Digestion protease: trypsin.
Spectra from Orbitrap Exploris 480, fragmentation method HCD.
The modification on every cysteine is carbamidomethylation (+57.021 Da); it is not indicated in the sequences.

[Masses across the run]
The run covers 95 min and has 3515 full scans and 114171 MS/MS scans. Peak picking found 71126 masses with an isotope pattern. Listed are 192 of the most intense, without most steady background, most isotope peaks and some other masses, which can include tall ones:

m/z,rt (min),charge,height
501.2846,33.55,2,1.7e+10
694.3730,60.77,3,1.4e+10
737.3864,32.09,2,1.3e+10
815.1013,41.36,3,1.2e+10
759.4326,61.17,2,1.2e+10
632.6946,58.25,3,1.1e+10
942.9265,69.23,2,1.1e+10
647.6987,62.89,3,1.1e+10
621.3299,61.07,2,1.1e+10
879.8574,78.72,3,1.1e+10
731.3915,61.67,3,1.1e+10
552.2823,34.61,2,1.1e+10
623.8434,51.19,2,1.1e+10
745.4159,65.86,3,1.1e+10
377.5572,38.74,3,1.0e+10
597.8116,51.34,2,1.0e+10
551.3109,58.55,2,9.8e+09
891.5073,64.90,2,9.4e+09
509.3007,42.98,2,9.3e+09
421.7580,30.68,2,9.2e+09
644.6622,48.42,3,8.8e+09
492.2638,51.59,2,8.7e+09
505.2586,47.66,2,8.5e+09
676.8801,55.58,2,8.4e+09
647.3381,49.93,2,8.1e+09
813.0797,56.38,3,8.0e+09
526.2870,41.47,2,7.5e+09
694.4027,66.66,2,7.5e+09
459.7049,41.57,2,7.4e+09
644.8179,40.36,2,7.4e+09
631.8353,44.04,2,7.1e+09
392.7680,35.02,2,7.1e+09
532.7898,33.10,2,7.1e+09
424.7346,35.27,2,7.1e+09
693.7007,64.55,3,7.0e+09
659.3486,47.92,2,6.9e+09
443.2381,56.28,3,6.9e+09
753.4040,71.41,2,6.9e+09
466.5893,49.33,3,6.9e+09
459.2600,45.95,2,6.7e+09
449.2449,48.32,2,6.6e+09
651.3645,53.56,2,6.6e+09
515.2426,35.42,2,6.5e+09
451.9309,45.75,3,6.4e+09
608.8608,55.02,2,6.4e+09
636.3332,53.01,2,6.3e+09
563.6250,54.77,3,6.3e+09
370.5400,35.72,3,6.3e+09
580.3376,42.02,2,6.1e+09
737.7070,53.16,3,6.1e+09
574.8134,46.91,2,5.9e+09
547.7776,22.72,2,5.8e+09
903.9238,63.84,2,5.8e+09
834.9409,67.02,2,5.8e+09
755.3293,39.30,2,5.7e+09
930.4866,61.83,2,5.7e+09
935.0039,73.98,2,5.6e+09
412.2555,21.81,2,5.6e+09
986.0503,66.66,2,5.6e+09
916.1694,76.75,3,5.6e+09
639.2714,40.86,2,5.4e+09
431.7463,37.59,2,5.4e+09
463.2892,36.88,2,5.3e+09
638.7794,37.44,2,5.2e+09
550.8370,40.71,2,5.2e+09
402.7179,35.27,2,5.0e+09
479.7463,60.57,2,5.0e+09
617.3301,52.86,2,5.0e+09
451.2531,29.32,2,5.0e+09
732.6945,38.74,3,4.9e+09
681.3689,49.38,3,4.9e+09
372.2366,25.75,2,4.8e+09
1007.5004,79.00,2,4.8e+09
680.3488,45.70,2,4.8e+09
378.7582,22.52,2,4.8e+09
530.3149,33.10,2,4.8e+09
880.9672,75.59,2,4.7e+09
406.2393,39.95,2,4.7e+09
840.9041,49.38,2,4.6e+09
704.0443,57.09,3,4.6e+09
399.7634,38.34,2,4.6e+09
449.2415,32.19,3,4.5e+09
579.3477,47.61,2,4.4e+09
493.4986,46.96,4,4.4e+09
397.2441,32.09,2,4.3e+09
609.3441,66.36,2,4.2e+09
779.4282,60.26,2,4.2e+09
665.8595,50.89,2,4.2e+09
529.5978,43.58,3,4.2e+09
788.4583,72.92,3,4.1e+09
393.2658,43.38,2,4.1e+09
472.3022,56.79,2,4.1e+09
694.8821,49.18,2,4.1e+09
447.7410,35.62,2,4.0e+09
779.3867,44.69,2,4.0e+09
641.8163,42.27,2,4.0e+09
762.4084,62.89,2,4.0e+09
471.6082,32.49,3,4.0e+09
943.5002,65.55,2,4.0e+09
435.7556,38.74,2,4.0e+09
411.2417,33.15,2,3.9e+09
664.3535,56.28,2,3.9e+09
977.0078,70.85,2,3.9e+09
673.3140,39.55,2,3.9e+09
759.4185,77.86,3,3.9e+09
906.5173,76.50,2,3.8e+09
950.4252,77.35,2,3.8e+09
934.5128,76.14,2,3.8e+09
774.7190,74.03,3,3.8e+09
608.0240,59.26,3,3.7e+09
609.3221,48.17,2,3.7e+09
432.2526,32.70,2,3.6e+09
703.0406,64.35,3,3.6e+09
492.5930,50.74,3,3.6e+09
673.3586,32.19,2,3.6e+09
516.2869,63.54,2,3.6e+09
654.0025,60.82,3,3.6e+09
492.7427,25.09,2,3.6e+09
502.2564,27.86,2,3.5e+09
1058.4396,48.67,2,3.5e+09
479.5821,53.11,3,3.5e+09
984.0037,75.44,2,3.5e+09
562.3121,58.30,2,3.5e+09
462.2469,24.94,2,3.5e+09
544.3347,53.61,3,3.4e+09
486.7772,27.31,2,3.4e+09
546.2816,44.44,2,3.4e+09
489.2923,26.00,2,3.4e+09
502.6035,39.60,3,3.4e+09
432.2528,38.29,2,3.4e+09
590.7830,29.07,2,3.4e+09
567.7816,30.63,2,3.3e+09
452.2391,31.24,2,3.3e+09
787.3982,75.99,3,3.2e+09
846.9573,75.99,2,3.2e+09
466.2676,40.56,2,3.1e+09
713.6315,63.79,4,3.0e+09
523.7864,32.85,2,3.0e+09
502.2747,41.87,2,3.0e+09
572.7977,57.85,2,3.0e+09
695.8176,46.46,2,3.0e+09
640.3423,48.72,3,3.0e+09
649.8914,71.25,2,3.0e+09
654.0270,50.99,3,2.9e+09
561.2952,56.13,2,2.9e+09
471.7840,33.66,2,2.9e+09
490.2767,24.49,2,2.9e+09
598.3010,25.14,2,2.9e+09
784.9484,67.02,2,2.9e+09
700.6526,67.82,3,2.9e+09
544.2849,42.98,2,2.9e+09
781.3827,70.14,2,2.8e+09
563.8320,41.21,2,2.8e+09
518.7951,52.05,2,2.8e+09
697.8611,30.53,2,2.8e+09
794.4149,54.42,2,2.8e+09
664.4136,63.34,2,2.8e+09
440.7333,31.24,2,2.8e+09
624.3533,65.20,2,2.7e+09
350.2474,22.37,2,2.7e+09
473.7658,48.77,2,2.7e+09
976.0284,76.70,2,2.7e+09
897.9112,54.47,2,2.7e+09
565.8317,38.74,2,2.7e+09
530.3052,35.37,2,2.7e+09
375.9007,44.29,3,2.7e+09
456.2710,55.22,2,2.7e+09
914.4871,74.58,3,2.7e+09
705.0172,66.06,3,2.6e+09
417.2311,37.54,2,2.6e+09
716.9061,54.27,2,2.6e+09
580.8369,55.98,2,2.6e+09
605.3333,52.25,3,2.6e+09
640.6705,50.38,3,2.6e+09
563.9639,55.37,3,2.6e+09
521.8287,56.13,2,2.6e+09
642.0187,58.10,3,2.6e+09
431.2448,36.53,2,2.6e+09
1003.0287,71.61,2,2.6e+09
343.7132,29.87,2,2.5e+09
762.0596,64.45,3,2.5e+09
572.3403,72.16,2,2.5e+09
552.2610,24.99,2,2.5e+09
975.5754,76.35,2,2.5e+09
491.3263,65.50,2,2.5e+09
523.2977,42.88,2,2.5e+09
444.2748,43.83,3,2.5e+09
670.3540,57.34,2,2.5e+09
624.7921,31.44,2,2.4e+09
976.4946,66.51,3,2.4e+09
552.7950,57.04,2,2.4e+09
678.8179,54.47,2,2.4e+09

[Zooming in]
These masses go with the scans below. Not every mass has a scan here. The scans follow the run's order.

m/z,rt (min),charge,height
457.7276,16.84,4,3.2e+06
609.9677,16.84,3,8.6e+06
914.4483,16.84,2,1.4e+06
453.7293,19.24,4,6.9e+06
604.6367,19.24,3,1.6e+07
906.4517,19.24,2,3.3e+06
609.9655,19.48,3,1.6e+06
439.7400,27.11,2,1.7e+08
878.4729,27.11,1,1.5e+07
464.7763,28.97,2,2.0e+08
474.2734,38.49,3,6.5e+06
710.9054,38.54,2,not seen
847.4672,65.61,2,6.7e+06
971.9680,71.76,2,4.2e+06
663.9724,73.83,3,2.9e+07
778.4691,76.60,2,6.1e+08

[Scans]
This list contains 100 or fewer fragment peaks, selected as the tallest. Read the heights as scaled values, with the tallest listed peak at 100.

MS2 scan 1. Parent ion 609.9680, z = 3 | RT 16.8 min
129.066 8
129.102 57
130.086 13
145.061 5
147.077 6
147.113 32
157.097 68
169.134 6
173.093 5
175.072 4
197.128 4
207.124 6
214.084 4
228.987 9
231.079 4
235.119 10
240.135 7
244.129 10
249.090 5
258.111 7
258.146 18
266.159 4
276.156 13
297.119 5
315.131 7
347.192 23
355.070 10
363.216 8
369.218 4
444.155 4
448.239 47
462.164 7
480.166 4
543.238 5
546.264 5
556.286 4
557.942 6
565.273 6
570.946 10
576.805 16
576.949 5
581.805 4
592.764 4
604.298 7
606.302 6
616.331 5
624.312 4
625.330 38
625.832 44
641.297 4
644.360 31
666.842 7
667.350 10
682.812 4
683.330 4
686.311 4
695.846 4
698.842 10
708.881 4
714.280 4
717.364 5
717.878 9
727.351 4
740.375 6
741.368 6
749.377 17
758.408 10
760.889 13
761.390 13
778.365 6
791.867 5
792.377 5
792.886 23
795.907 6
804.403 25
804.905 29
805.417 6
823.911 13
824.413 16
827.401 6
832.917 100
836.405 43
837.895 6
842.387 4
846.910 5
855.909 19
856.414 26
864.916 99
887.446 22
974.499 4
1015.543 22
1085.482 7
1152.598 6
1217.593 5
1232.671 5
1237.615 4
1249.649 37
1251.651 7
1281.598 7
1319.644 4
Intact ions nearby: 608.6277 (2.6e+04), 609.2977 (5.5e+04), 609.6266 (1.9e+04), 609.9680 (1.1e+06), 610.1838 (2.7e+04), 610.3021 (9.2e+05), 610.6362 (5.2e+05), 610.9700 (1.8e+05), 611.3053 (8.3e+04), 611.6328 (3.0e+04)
Rank 1: VGSSTM(+15.99)PHKENPVTAEK
Probability correct: 0.99
Labelled peaks: 147.113 = y1 | 276.156 = y2 | 347.192 = y3 | 448.239 = y4 | 644.360 = y6 | 758.408 = y7 | 887.446 = y8 | 1015.543 = y9 | 1152.598 = y10 | 576.805 = y10²⁺ | 1249.649 = y11 | 625.330 = y11²⁺ | 698.842 = y12²⁺ | 749.377 = y13²⁺ | 792.886 = y14²⁺ | 836.405 = y15²⁺ | 557.942 = y15³⁺ | 864.916 = y16²⁺ | 576.949 = y16³⁺ | 157.097 = b2 | 244.129 = b3 | 592.764 = b11²⁺ | 1281.598 = b12 | 641.297 = b12²⁺ | 741.368 = b14²⁺ | 130.086 = y1-NH3 | 258.146 = y2-H2O | 616.331 = y11-H2O²⁺ | 740.375 = y13-H2O²⁺ | 760.889 = y14-CH4SO²⁺ | 804.403 = y15-CH4SO²⁺ | 827.401 = y15-H2O²⁺ | 832.917 = y16-CH4SO²⁺ | 855.909 = y16-H2O²⁺ | 856.414 = y16-NH3²⁺ | 1217.593 = b12-CH4SO | 129.102 = a2 | 604.298 = p-NH3³⁺ | 145.061 = internal GS | 147.077 = internal SS-CO | 169.134 = internal PV-CO | 173.093 = internal TA | 175.072 = internal SS | 197.128 = internal PV | 207.124 = internal PH-CO | 231.079 = internal TM(+15.99)-H2O | 235.119 = internal PH | 249.090 = internal TM(+15.99) | 266.159 = internal HK | 363.216 = internal PHK | 606.302 = internal PHKEN | 625.832 = y11²⁺ 13C | 761.390 = y14-CH4SO²⁺ 13C | 804.905 = y15-CH4SO²⁺ 13C

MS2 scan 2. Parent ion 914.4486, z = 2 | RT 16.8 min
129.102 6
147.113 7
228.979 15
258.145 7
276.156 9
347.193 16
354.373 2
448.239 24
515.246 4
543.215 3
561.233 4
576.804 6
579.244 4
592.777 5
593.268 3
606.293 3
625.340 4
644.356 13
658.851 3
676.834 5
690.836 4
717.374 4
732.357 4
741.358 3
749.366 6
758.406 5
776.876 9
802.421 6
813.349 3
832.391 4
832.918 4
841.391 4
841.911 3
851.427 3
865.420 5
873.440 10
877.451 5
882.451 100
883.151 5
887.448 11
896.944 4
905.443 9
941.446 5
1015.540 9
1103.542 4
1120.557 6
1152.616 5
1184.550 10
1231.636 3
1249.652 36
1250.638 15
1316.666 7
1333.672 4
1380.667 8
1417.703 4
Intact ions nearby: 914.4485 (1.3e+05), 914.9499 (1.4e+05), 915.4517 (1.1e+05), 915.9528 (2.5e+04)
Same neutral mass as scan 1, in a different charge state and at about the same time. Recurring here: scan 1's y7, y8, y9, y10, y10²⁺, y11, y11²⁺ and y13²⁺.
Rank 1: VGSSTM(+15.99)PHKENPVTAEK
Probability correct: 0.99
Labelled peaks: 147.113 = y1 | 276.156 = y2 | 347.193 = y3 | 448.239 = y4 | 644.356 = y6 | 758.406 = y7 | 887.448 = y8 | 1015.540 = y9 | 1152.616 = y10 | 576.804 = y10²⁺ | 1249.652 = y11 | 625.340 = y11²⁺ | 749.366 = y13²⁺ | 579.244 = b6 | 813.349 = b8 | 941.446 = b9 | 1184.550 = b11 | 592.777 = b11²⁺ | 1380.667 = b13 | 690.836 = b13²⁺ | 741.358 = b14²⁺ | 776.876 = b15²⁺ | 841.391 = b16²⁺ | 258.145 = y2-H2O | 1231.636 = y11-H2O | 717.374 = y13-CH4SO²⁺ | 515.246 = b6-CH4SO | 561.233 = b6-H2O | 877.451 = b9-CH4SO | 1316.666 = b13-CH4SO | 1417.703 = b14-CH4SO | 732.357 = b14-H2O²⁺ | 832.391 = b16-H2O²⁺ | 129.102 = a2 | 882.451 = p-CH4SO²⁺ | 905.443 = p-H2O²⁺

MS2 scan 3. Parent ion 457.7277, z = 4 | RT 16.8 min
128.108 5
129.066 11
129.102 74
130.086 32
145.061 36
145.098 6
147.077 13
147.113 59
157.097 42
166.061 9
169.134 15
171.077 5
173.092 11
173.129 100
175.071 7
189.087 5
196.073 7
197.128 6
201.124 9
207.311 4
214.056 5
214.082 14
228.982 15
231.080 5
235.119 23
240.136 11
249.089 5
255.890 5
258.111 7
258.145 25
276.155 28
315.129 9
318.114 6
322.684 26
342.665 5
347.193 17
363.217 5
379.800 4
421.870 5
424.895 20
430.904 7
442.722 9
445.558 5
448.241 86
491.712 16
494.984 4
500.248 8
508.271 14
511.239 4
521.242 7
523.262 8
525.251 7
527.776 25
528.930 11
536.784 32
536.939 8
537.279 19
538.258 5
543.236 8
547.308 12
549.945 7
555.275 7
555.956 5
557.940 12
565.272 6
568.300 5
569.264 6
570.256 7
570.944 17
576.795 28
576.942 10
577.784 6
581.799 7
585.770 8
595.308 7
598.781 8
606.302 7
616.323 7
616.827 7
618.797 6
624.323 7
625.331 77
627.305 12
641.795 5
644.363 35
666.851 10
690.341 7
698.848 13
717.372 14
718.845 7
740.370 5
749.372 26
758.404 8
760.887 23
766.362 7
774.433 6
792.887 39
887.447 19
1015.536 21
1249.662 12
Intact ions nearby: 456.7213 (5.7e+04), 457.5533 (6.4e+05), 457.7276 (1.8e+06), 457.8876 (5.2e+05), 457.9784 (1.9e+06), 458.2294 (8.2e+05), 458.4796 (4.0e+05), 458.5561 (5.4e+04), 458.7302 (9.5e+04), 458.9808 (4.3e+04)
The same neutral mass as scan 1, at another charge and at about the same time. The peaks in common include scan 1's y9, y11, y11²⁺, y12²⁺, y13²⁺, y14²⁺, y15³⁺ and y16³⁺.
Rank 1: VGSSTM(+15.99)PHKENPVTAEK
Probability correct: 0.99
Labelled peaks: 147.113 = y1 | 276.155 = y2 | 347.193 = y3 | 448.241 = y4 | 547.308 = y5 | 644.363 = y6 | 322.684 = y6²⁺ | 758.404 = y7 | 887.447 = y8 | 1015.536 = y9 | 508.271 = y9²⁺ | 1249.662 = y11 | 625.331 = y11²⁺ | 698.848 = y12²⁺ | 749.372 = y13²⁺ | 792.887 = y14²⁺ | 528.930 = y14³⁺ | 557.940 = y15³⁺ | 576.942 = y16³⁺ | 157.097 = b2 | 130.086 = y1-NH3 | 258.145 = y2-H2O | 616.323 = y11-H2O²⁺ | 666.851 = y12-CH4SO²⁺ | 690.341 = y12-NH3²⁺ | 717.372 = y13-CH4SO²⁺ | 740.370 = y13-H2O²⁺ | 760.887 = y14-CH4SO²⁺ | 129.102 = a2 | 145.061 = internal GS | 145.098 = internal TA-CO | 147.077 = internal SS-CO | 169.134 = internal PV-CO | 171.077 = internal ST-H2O | 173.092 = internal TA | 173.129 = internal VT-CO | 175.071 = internal SS | 189.087 = internal ST | 197.128 = internal PV | 201.124 = internal VT | 231.080 = internal TM(+15.99)-H2O | 235.119 = internal PH | 249.089 = internal TM(+15.99) | 363.217 = internal PHK | 606.302 = internal PHKEN | 616.827 = y11-H2O²⁺ 13C

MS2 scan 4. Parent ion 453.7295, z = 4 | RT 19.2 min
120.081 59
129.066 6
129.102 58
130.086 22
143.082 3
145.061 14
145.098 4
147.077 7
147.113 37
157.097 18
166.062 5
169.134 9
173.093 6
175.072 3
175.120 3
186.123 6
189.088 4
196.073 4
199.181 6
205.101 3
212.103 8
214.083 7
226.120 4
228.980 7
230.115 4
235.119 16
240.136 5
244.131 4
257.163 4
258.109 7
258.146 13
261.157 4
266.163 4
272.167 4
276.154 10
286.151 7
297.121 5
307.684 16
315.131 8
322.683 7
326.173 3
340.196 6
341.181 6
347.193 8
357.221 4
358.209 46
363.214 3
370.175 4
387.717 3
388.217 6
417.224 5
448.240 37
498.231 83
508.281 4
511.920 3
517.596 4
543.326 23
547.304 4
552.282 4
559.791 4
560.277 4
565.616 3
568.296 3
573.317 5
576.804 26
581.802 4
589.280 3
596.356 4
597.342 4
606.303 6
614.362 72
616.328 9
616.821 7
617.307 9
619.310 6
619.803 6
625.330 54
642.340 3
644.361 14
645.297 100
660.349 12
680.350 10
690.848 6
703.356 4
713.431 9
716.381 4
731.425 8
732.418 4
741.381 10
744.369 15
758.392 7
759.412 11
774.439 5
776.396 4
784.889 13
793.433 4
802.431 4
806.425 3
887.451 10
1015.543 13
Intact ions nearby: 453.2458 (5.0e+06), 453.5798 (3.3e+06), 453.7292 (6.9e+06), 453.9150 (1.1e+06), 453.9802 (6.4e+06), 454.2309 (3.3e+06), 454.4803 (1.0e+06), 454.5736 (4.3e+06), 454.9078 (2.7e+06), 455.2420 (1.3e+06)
Relative to scan 3, this peptide measures about 15.99 Da lighter. Shared peaks include that scan's y5, y6, y6²⁺, y7, y8, y9, y9²⁺ and y11²⁺. Moved by the same mass, divided by the ion's charge: scan 3's y12²⁺ to 690.848, y13²⁺ to 741.381, y14²⁺ to 784.889.
Rank 1: VGSSTMPHKENPVTAEK
Probability correct: 0.99
Labelled peaks: 147.113 = y1 | 276.154 = y2 | 347.193 = y3 | 448.240 = y4 | 547.304 = y5 | 644.361 = y6 | 322.683 = y6²⁺ | 758.392 = y7 | 887.451 = y8 | 1015.543 = y9 | 508.281 = y9²⁺ | 576.804 = y10²⁺ | 625.330 = y11²⁺ | 417.224 = y11³⁺ | 690.848 = y12²⁺ | 741.381 = y13²⁺ | 784.889 = y14²⁺ | 157.097 = b2 | 244.131 = b3 | 130.086 = y1-NH3 | 258.146 = y2-H2O | 568.296 = y10-NH3²⁺ | 616.328 = y11-H2O²⁺ | 616.821 = y11-NH3²⁺ | 226.120 = b3-H2O | 129.102 = a2 | 363.214 = internal PHK | 606.303 = internal PHKEN | 703.356 = internal PHKENP
Probably co-isolated: REPDFVAGKPNK (3+, m/z 453.25): 261.157 = y2 | 286.151 = b2 | 358.209 = y3 | 498.231 = b4 | 543.326 = y5 | 614.362 = y6 | 645.297 = b5 | 713.431 = y7 | 744.369 = b6

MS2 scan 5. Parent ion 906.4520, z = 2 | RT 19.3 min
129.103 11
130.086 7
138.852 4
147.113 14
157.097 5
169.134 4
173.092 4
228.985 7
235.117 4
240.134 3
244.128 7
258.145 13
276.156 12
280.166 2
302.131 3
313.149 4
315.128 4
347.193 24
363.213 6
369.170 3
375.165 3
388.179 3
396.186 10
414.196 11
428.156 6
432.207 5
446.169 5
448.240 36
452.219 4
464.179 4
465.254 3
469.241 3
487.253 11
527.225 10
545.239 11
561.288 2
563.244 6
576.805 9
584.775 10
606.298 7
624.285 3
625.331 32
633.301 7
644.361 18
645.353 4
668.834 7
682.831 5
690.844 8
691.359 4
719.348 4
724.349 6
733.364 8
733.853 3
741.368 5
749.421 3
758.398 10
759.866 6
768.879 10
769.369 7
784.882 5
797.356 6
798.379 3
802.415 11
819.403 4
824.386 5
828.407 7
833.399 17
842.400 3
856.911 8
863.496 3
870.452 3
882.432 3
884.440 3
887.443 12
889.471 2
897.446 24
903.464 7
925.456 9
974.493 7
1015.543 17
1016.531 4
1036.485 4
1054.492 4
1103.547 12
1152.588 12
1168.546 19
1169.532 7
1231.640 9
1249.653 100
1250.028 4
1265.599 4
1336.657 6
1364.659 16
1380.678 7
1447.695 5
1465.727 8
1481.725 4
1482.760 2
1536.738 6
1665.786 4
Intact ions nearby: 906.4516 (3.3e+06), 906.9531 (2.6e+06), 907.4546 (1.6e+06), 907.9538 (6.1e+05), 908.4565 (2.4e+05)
The same neutral mass as scan 4, at another charge and at about the same time. Recurring here: that scan's y7, y8, y9, y10²⁺, y11²⁺, y12²⁺, y13²⁺ and y14²⁺.
Rank 1: VGSSTMPHKENPVTAEK
Probability correct: 0.99
Labelled peaks: 147.113 = y1 | 276.156 = y2 | 347.193 = y3 | 448.240 = y4 | 644.361 = y6 | 758.398 = y7 | 887.443 = y8 | 1015.543 = y9 | 1152.588 = y10 | 576.805 = y10²⁺ | 1249.653 = y11 | 625.331 = y11²⁺ | 1380.678 = y12 | 690.844 = y12²⁺ | 1481.725 = y13 | 741.368 = y13²⁺ | 784.882 = y14²⁺ | 828.407 = y15²⁺ | 856.911 = y16²⁺ | 157.097 = b2 | 244.128 = b3 | 432.207 = b5 | 563.244 = b6 | 797.356 = b8 | 925.456 = b9 | 1054.492 = b10 | 1168.546 = b11 | 584.775 = b11²⁺ | 1265.599 = b12 | 633.301 = b12²⁺ | 1364.659 = b13 | 682.831 = b13²⁺ | 1465.727 = b14 | 733.364 = b14²⁺ | 1536.738 = b15 | 768.879 = b15²⁺ | 1665.786 = b16 | 833.399 = b16²⁺ | 130.086 = y1-NH3 | 258.145 = y2-H2O | 1231.640 = y11-H2O | 819.403 = y15-H2O²⁺ | 313.149 = b4-H2O | 414.196 = b5-H2O | 545.239 = b6-H2O | 1036.485 = b10-H2O | 624.285 = b12-H2O²⁺ | 1447.695 = b14-H2O | 724.349 = b14-H2O²⁺ | 759.866 = b15-H2O²⁺ | 824.386 = b16-H2O²⁺ | 129.103 = a2 | 769.369 = a8 | 1336.657 = a13 | 897.446 = p-H2O²⁺ | 173.092 = internal TA | 235.117 = internal PH | 363.213 = internal PHK | 469.241 = internal KENP | 606.298 = internal PHKEN

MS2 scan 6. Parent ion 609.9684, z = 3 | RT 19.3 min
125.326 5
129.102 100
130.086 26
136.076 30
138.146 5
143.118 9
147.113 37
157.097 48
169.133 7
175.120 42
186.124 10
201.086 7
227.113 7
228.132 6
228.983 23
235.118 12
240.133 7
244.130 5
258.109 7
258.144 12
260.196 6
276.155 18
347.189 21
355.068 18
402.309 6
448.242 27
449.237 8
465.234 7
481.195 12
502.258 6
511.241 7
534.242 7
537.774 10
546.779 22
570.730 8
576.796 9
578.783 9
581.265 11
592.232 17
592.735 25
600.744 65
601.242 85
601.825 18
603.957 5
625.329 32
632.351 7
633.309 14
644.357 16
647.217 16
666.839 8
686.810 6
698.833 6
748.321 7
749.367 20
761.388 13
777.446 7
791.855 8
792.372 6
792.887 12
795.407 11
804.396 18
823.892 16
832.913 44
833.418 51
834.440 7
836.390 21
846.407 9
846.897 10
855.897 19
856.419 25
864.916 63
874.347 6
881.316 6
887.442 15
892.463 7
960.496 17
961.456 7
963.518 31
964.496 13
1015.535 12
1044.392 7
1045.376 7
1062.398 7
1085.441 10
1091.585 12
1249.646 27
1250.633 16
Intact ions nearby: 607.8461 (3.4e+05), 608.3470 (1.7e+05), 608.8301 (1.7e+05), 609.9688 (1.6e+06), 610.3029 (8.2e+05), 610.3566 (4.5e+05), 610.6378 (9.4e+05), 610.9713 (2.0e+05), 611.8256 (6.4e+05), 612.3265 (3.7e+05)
Same neutral mass as scan 2, in a different charge state, but 2 min later. Shared peaks include scan 2's y4, y6, y8, y9, y10²⁺, y11, y11²⁺ and y13²⁺.
Rank 1: VGSSTM(+15.99)PHKENPVTAEK
Probability correct: 0.99
Labelled peaks: 147.113 = y1 | 276.155 = y2 | 347.189 = y3 | 448.242 = y4 | 644.357 = y6 | 887.442 = y8 | 1015.535 = y9 | 576.796 = y10²⁺ | 1249.646 = y11 | 625.329 = y11²⁺ | 749.367 = y13²⁺ | 792.887 = y14²⁺ | 836.390 = y15²⁺ | 864.916 = y16²⁺ | 157.097 = b2 | 244.130 = b3 | 130.086 = y1-NH3 | 258.144 = y2-H2O | 804.396 = y15-CH4SO²⁺ | 832.913 = y16-CH4SO²⁺ | 855.897 = y16-H2O²⁺ | 129.102 = a2 | 603.957 = p-H2O³⁺ | 833.418 = y16-CH4SO²⁺ 13C

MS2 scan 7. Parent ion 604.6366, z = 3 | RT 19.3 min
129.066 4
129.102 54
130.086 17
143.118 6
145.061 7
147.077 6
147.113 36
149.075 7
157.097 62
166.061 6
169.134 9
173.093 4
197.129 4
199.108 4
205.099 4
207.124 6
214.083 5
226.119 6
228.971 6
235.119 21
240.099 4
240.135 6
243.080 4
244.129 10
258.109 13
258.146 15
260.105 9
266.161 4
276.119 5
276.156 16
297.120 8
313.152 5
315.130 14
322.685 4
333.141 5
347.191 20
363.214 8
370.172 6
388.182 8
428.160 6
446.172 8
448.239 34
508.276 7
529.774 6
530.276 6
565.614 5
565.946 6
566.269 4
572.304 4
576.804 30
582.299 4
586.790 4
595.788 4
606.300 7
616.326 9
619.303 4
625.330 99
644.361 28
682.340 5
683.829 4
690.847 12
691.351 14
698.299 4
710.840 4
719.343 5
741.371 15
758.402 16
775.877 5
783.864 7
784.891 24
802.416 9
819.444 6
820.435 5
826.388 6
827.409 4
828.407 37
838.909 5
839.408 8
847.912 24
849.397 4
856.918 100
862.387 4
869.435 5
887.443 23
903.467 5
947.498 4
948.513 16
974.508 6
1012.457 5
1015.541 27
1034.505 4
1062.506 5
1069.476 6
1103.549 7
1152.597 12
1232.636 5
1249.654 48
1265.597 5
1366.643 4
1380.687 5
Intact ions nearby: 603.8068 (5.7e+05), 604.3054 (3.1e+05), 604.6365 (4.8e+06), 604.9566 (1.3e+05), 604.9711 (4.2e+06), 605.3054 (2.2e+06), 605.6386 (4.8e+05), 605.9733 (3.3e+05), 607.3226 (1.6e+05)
Same neutral mass as scan 4, at another charge and at about the same time. Recurring here: scan 4's y8, y9, y9²⁺, y10²⁺, y11²⁺, y12²⁺, y13²⁺ and y14²⁺.
Rank 1: VGSSTMPHKENPVTAEK
Probability correct: 0.99
Labelled peaks: 147.113 = y1 | 276.156 = y2 | 347.191 = y3 | 448.239 = y4 | 644.361 = y6 | 322.685 = y6²⁺ | 758.402 = y7 | 887.443 = y8 | 1015.541 = y9 | 508.276 = y9²⁺ | 1152.597 = y10 | 576.804 = y10²⁺ | 1249.654 = y11 | 625.330 = y11²⁺ | 1380.687 = y12 | 690.847 = y12²⁺ | 741.371 = y13²⁺ | 784.891 = y14²⁺ | 828.407 = y15²⁺ | 856.918 = y16²⁺ | 157.097 = b2 | 244.129 = b3 | 1265.597 = b12 | 130.086 = y1-NH3 | 258.146 = y2-H2O | 530.276 = y5-NH3 | 869.435 = y8-H2O | 1232.636 = y11-NH3 | 616.326 = y11-H2O²⁺ | 682.340 = y12-NH3²⁺ | 775.877 = y14-H2O²⁺ | 847.912 = y16-H2O²⁺ | 226.119 = b3-H2O | 313.152 = b4-H2O | 129.102 = a2 | 145.061 = internal GS | 169.134 = internal PV-CO | 173.093 = internal TA | 197.129 = internal PV | 207.124 = internal PH-CO | 235.119 = internal PH | 258.109 = internal SST-H2O | 266.161 = internal HK | 276.119 = internal SST | 333.141 = internal GSST | 363.214 = internal PHK | 606.300 = internal PHKEN | 691.351 = y12²⁺ 13C

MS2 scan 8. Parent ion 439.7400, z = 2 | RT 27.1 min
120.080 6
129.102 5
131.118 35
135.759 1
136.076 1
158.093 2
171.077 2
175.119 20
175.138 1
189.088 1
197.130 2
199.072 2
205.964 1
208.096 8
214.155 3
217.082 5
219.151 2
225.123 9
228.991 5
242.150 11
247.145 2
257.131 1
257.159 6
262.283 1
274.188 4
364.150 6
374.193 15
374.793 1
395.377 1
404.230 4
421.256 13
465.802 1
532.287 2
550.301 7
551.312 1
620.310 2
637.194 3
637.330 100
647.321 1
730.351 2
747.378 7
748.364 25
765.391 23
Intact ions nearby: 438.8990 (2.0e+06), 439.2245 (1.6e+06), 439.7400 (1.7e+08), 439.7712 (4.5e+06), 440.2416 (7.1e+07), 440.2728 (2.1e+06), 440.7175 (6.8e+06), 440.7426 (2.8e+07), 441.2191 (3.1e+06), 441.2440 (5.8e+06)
Rank 1: LQSEFVR
Probability correct: 0.99
Labelled peaks: 175.119 = y1 | 274.188 = y2 | 421.256 = y3 | 550.301 = y4 | 637.330 = y5 | 765.391 = y6 | 242.150 = b2 | 158.093 = y1-NH3 | 257.159 = y2-NH3 | 404.230 = y3-NH3 | 532.287 = y4-H2O | 620.310 = y5-NH3 | 747.378 = y6-H2O | 748.364 = y6-NH3 | 374.193 = y6-H2O²⁺ | 225.123 = b2-NH3 | 214.155 = a2 | 189.088 = internal SE-CO | 199.072 = internal SE-H2O | 217.082 = internal SE | 219.151 = internal FV-CO | 247.145 = internal FV | 364.150 = internal SEF | 120.080 = imm. F

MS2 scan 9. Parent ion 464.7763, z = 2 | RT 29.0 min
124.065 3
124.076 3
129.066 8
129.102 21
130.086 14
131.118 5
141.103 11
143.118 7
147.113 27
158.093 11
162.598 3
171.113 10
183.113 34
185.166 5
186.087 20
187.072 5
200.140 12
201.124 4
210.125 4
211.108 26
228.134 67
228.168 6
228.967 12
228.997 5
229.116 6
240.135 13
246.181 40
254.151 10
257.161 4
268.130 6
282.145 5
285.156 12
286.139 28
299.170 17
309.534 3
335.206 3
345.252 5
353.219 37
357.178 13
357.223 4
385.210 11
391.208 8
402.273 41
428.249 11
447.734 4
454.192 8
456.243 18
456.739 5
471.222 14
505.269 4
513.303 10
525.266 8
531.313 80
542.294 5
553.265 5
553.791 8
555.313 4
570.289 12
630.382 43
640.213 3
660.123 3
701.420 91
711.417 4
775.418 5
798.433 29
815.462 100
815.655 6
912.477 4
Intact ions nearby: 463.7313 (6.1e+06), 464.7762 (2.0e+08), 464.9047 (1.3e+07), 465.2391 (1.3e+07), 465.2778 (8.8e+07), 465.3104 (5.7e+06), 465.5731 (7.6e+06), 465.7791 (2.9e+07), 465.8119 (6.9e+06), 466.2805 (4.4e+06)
Rank 1: LNAVEGVVK
Probability correct: 0.80
Other contenders: INAVEGVVK, probability 0.20
Labelled peaks under the best match: 147.113 = y1 | 246.181 = y2 | 345.252 = y3 | 402.273 = y4 | 531.313 = y5 | 630.382 = y6 | 701.420 = y7 | 815.462 = y8 | 228.134 = b2 | 299.170 = b3 | 129.102 = y1-H2O | 130.086 = y1-NH3 | 513.303 = y5-H2O | 798.433 = y8-NH3 | 210.125 = b2-H2O | 211.108 = b2-NH3 | 282.145 = b3-NH3 | 200.140 = a2 | 143.118 = internal AV-CO | 158.093 = internal NA-CO | 171.113 = internal AV | 186.087 = internal NA | 187.072 = internal EG | 201.124 = internal VE-CO | 229.116 = internal VE | 268.130 = internal VEG-H2O | 285.156 = internal NAV | 286.139 = internal VEG | 357.178 = internal AVEG | 385.210 = internal VEGV

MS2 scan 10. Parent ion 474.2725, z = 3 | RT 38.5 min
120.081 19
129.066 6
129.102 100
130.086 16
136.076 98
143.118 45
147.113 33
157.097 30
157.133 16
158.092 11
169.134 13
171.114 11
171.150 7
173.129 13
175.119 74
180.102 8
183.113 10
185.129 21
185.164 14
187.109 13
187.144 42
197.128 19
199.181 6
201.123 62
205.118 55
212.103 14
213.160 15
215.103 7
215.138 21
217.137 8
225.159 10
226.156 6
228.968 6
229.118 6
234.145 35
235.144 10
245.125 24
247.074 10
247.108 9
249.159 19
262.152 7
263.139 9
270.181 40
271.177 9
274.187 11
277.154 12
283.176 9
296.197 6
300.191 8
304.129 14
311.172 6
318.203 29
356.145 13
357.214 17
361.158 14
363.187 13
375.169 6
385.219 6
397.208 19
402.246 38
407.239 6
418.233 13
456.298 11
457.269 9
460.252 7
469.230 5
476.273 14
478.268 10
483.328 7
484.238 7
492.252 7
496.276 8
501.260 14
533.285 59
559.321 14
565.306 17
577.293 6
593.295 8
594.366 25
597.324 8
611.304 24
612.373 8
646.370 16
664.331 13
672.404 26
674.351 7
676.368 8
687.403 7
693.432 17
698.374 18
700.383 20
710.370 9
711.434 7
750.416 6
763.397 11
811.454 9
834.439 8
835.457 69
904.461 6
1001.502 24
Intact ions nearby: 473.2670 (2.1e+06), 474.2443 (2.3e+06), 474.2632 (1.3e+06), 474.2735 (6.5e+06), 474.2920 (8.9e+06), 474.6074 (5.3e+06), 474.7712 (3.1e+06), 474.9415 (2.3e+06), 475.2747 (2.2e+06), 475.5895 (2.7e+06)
Rank 1: ELVK(+14.02)QVVDVYSK
Probability correct: 0.65
Other contenders: E(+14.02)LVKQVVDVYSK, probability 0.20
Labelled peaks under the best match: 147.113 = y1 | 234.145 = y2 | 397.208 = y3 | 496.276 = y4 | 611.304 = y5 | 710.370 = y6 | 612.373 = b5 | 711.434 = b6 | 129.102 = y1-H2O | 130.086 = y1-NH3 | 478.268 = y4-H2O | 593.295 = y5-H2O | 460.252 = y8-H2O²⁺ | 594.366 = b5-H2O | 693.432 = b6-H2O | 215.138 = a2 | 136.076 = imm. Y

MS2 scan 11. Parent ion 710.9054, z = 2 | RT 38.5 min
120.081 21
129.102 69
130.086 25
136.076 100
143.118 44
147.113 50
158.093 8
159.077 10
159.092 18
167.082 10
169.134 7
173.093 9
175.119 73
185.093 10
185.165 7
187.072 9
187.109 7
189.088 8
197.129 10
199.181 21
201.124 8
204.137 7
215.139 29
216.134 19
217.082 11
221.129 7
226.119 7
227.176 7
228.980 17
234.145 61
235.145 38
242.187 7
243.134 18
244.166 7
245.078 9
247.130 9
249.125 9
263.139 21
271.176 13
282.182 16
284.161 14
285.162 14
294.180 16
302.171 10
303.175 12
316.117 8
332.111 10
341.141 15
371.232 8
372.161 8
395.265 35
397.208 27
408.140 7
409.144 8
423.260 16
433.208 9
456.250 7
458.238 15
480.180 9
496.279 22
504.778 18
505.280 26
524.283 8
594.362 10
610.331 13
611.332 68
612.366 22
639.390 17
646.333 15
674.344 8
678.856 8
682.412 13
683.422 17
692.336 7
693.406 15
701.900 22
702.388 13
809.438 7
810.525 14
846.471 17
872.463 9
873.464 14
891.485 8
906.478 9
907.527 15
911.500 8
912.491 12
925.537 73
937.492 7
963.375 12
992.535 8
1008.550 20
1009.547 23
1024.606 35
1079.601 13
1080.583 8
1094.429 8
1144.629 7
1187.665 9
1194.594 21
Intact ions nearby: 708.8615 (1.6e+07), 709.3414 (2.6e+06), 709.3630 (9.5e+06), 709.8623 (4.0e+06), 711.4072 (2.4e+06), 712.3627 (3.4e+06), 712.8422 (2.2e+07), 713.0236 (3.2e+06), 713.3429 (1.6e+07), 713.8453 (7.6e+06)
Rank 1: ELVK(+14.02)QVVDVYSK
Probability correct: 0.90
Labelled peaks: 147.113 = y1 | 234.145 = y2 | 397.208 = y3 | 496.279 = y4 | 809.438 = y7 | 937.492 = y8 | 1079.601 = y9 | 243.134 = b2 | 612.366 = b5 | 925.537 = b8 | 1024.606 = b9 | 1187.665 = b10 | 129.102 = y1-H2O | 130.086 = y1-NH3 | 216.134 = y2-H2O | 594.362 = b5-H2O | 907.527 = b8-H2O | 215.139 = a2 | 701.900 = p-H2O²⁺ | 702.388 = p-NH3²⁺ | 136.076 = imm. Y

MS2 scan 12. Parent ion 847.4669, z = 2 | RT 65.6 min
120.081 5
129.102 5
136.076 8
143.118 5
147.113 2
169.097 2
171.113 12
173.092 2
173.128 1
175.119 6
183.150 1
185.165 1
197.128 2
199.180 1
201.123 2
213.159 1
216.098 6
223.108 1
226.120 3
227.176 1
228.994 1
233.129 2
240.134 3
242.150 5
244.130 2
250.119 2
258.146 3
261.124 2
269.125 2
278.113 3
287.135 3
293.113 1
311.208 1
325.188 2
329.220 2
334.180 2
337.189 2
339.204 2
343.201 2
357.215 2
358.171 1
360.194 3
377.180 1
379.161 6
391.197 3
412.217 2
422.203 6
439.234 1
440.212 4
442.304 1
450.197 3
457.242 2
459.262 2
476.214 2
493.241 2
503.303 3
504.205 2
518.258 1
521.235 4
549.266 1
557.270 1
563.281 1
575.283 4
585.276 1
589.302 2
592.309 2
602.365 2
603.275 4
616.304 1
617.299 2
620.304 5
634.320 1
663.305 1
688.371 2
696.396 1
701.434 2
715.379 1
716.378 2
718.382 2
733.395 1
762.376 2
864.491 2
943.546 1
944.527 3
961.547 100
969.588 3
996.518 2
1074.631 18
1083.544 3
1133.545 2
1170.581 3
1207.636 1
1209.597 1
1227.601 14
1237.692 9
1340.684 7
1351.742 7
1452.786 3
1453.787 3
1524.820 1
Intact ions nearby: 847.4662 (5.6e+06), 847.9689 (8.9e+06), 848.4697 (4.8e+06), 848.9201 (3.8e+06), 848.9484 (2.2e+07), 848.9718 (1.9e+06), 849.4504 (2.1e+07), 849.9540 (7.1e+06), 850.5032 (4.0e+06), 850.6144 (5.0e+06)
Rank 1: VAATNYIPYVVSGIAR
Probability correct: 0.99
Labelled peaks: 175.119 = y1 | 602.365 = y6 | 701.434 = y7 | 864.491 = y8 | 961.547 = y9 | 1074.631 = y10 | 1237.692 = y11 | 1351.742 = y12 | 1452.786 = y13 | 171.113 = b2 | 242.150 = b3 | 343.201 = b4 | 457.242 = b5 | 620.304 = b6 | 733.395 = b7 | 943.546 = y9-H2O | 944.527 = y9-NH3 | 718.382 = y13-NH3²⁺ | 325.188 = b4-H2O | 439.234 = b5-H2O | 440.212 = b5-NH3 | 603.275 = b6-NH3 | 715.379 = b7-H2O | 143.118 = a2 | 592.309 = a6 | 173.092 = internal AT | 216.098 = internal TN | 226.120 = internal AAT-H2O | 233.129 = internal PY-CO | 240.134 = internal SGI-H2O | 244.130 = internal AAT | 250.119 = internal NY-CO | 258.146 = internal SGI | 261.124 = internal PY | 269.125 = internal ATN-H2O | 278.113 = internal NY | 287.135 = internal ATN | 357.215 = internal VSGI | 358.171 = internal AATN | 360.194 = internal PYV | 379.161 = internal TNY | 391.197 = internal NYI | 450.197 = internal ATNY | 459.262 = internal PYVV | 136.076 = imm. Y | 1453.787 = y13 13C

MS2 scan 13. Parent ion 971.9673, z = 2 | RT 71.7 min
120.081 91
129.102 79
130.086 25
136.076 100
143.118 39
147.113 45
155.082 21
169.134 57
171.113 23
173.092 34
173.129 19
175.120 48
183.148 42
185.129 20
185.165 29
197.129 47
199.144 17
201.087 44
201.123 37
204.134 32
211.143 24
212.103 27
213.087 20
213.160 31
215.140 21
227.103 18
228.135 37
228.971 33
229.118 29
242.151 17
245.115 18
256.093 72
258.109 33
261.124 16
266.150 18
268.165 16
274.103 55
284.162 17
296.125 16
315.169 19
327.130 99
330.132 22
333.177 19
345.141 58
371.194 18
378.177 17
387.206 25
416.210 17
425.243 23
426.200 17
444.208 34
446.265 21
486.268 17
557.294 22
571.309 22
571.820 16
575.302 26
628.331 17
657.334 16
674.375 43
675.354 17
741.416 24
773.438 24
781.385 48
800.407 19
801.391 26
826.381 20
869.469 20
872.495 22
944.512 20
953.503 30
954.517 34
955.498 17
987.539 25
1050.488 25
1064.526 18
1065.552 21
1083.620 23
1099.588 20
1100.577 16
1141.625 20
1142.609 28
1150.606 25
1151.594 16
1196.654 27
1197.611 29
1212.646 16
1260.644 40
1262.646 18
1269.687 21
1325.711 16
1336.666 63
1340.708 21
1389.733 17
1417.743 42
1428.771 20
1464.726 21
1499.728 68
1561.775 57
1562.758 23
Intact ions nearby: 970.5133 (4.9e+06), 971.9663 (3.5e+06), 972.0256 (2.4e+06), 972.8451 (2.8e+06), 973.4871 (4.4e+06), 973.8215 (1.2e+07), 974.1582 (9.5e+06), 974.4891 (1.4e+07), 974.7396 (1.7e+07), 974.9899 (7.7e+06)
Rank 1: DGTAVYGEYDVVVEIEGK
Probability correct: 0.99
Labelled peaks: 147.113 = y1 | 204.134 = y2 | 333.177 = y3 | 446.265 = y4 | 575.302 = y5 | 674.375 = y6 | 773.438 = y7 | 987.539 = y9 | 1150.606 = y10 | 1336.666 = y12 | 1499.728 = y13 | 274.103 = b3 | 345.141 = b4 | 444.208 = b5 | 129.102 = y1-H2O | 130.086 = y1-NH3 | 315.169 = y3-H2O | 557.294 = y5-H2O | 256.093 = b3-H2O | 327.130 = b4-H2O | 426.200 = b5-H2O | 136.076 = imm. Y

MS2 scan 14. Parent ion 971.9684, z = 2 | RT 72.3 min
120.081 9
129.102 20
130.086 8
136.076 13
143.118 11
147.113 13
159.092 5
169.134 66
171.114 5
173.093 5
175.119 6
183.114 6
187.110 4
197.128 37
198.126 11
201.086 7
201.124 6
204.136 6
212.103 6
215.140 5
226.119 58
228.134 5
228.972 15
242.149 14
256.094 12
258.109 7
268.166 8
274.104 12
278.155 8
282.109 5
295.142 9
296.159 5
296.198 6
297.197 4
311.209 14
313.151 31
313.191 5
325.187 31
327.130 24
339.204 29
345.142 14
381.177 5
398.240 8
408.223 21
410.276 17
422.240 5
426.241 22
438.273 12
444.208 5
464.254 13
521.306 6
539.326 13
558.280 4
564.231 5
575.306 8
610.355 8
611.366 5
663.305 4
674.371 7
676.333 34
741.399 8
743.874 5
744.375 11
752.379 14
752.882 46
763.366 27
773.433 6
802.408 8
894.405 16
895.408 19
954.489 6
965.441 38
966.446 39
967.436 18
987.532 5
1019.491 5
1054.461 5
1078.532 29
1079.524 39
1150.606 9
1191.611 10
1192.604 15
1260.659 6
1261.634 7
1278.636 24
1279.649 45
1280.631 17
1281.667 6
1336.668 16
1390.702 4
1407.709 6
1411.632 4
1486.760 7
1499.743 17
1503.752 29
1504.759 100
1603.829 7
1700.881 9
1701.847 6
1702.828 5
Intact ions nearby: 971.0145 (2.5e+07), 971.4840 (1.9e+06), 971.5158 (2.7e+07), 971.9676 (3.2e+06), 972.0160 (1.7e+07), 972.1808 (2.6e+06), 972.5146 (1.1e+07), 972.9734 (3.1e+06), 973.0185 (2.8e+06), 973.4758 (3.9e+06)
The same precursor as scan 13. Shared peaks include scan 13's y2, y5, y6, y7, y9, y10, y12 and y13.
Rank 1: DGTAVYGEYDVVVEIEGK
Probability correct: 0.99
Labelled peaks: 147.113 = y1 | 204.136 = y2 | 575.306 = y5 | 674.371 = y6 | 773.433 = y7 | 987.532 = y9 | 1150.606 = y10 | 1279.649 = y11 | 1336.668 = y12 | 1499.743 = y13 | 274.104 = b3 | 345.142 = b4 | 444.208 = b5 | 129.102 = y1-H2O | 130.086 = y1-NH3 | 187.110 = y2-NH3 | 558.280 = y5-NH3 | 1261.634 = y11-H2O | 256.094 = b3-H2O | 327.130 = b4-H2O | 136.076 = imm. Y
Probably co-isolated: AGIPVPQSIIAMSPDSVMK (2+, m/z 971.01): 242.149 = b3 | 278.155 = y2 | 339.204 = b4 | 438.273 = b5 | 464.254 = y4 | 676.333 = y6 | 763.366 = y7 | 894.405 = y8 | 965.441 = y9 | 1078.532 = y10 | 1191.611 = y11 | 1503.752 = y14

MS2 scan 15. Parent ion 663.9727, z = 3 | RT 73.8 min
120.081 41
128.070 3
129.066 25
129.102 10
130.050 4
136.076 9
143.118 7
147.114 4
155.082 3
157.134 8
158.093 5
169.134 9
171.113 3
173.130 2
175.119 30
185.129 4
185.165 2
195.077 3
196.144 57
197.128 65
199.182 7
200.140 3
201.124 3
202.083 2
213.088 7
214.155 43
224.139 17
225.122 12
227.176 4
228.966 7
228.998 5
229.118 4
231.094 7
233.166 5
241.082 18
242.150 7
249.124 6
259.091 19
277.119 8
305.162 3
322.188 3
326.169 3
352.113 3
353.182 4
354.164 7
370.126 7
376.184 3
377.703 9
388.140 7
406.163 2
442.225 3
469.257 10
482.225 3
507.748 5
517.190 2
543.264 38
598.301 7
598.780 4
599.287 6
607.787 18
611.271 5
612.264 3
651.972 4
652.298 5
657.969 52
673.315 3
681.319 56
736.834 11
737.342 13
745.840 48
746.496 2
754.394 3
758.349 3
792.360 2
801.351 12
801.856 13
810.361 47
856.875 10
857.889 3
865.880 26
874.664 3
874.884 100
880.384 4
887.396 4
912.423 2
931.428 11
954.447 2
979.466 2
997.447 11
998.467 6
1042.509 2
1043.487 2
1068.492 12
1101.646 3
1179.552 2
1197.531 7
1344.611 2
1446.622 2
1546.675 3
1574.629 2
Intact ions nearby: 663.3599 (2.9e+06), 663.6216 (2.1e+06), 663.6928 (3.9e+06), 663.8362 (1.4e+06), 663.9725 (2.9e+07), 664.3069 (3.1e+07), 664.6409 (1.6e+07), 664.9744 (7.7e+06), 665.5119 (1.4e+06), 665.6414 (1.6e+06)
Rank 1: QIEEEFEAMEREFFR
Probability correct: 0.99
Labelled peaks: 175.119 = y1 | 322.188 = y2 | 469.257 = y3 | 598.301 = y4 | 754.394 = y5 | 377.703 = y5²⁺ | 442.225 = y6²⁺ | 507.748 = y7²⁺ | 543.264 = y8²⁺ | 607.787 = y9²⁺ | 681.319 = y10²⁺ | 745.840 = y11²⁺ | 810.361 = y12²⁺ | 874.884 = y13²⁺ | 931.428 = y14²⁺ | 242.150 = b2 | 158.093 = y1-NH3 | 305.162 = y2-NH3 | 997.447 = y7-NH3 | 1068.492 = y8-NH3 | 1197.531 = y9-NH3 | 598.780 = y9-H2O²⁺ | 1344.611 = y10-NH3 | 736.834 = y11-H2O²⁺ | 801.351 = y12-H2O²⁺ | 801.856 = y12-NH3²⁺ | 865.880 = y13-H2O²⁺ | 224.139 = b2-H2O | 225.122 = b2-NH3 | 353.182 = b3-H2O | 354.164 = b3-NH3 | 482.225 = b4-H2O | 611.271 = b5-H2O | 214.155 = a2 | 657.969 = p-H2O³⁺ | 241.082 = internal EE-H2O | 249.124 = internal EF-CO | 259.091 = internal EE | 277.119 = internal EF | 406.163 = internal EEF | 120.081 = imm. F | 599.287 = y9-H2O²⁺ 13C | 737.342 = y11-H2O²⁺ 13C

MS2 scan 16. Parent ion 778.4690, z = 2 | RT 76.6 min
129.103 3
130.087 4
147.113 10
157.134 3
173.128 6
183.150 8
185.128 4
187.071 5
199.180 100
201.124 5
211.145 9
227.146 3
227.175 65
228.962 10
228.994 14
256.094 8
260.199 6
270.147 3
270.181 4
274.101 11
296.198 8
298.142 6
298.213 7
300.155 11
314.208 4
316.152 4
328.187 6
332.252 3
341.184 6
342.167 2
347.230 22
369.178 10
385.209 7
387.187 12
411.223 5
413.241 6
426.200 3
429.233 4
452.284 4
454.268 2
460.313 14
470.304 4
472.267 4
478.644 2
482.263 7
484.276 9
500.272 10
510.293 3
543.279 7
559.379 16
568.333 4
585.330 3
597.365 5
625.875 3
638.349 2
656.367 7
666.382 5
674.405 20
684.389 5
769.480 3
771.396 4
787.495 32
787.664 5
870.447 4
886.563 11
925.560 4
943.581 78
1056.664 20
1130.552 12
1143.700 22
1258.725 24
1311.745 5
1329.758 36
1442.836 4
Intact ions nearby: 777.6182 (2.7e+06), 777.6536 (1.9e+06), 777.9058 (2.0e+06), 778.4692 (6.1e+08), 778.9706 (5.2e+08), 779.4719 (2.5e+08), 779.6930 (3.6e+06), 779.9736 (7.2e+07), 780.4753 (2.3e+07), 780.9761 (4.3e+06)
Rank 1: unidentified

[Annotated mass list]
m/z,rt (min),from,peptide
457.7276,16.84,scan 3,VGSSTM(+15.99)PHKENPVTAEK
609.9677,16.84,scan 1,VGSSTM(+15.99)PHKENPVTAEK
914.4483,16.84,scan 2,VGSSTM(+15.99)PHKENPVTAEK
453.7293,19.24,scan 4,VGSSTMPHKENPVTAEK
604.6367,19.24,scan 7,VGSSTMPHKENPVTAEK
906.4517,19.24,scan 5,VGSSTMPHKENPVTAEK
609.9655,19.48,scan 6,VGSSTM(+15.99)PHKENPVTAEK
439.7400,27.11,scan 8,LQSEFVR
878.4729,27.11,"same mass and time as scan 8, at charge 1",LQSEFVR
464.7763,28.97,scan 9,LNAVEGVVK (I or L uncertain)
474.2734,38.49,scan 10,ELVK(+14.02)QVVDVYSK (site uncertain)
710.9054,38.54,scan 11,ELVK(+14.02)QVVDVYSK
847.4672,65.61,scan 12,VAATNYIPYVVSGIAR
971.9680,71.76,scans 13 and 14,DGTAVYGEYDVVVEIEGK
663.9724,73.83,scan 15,QIEEEFEAMEREFFR
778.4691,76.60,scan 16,not assigned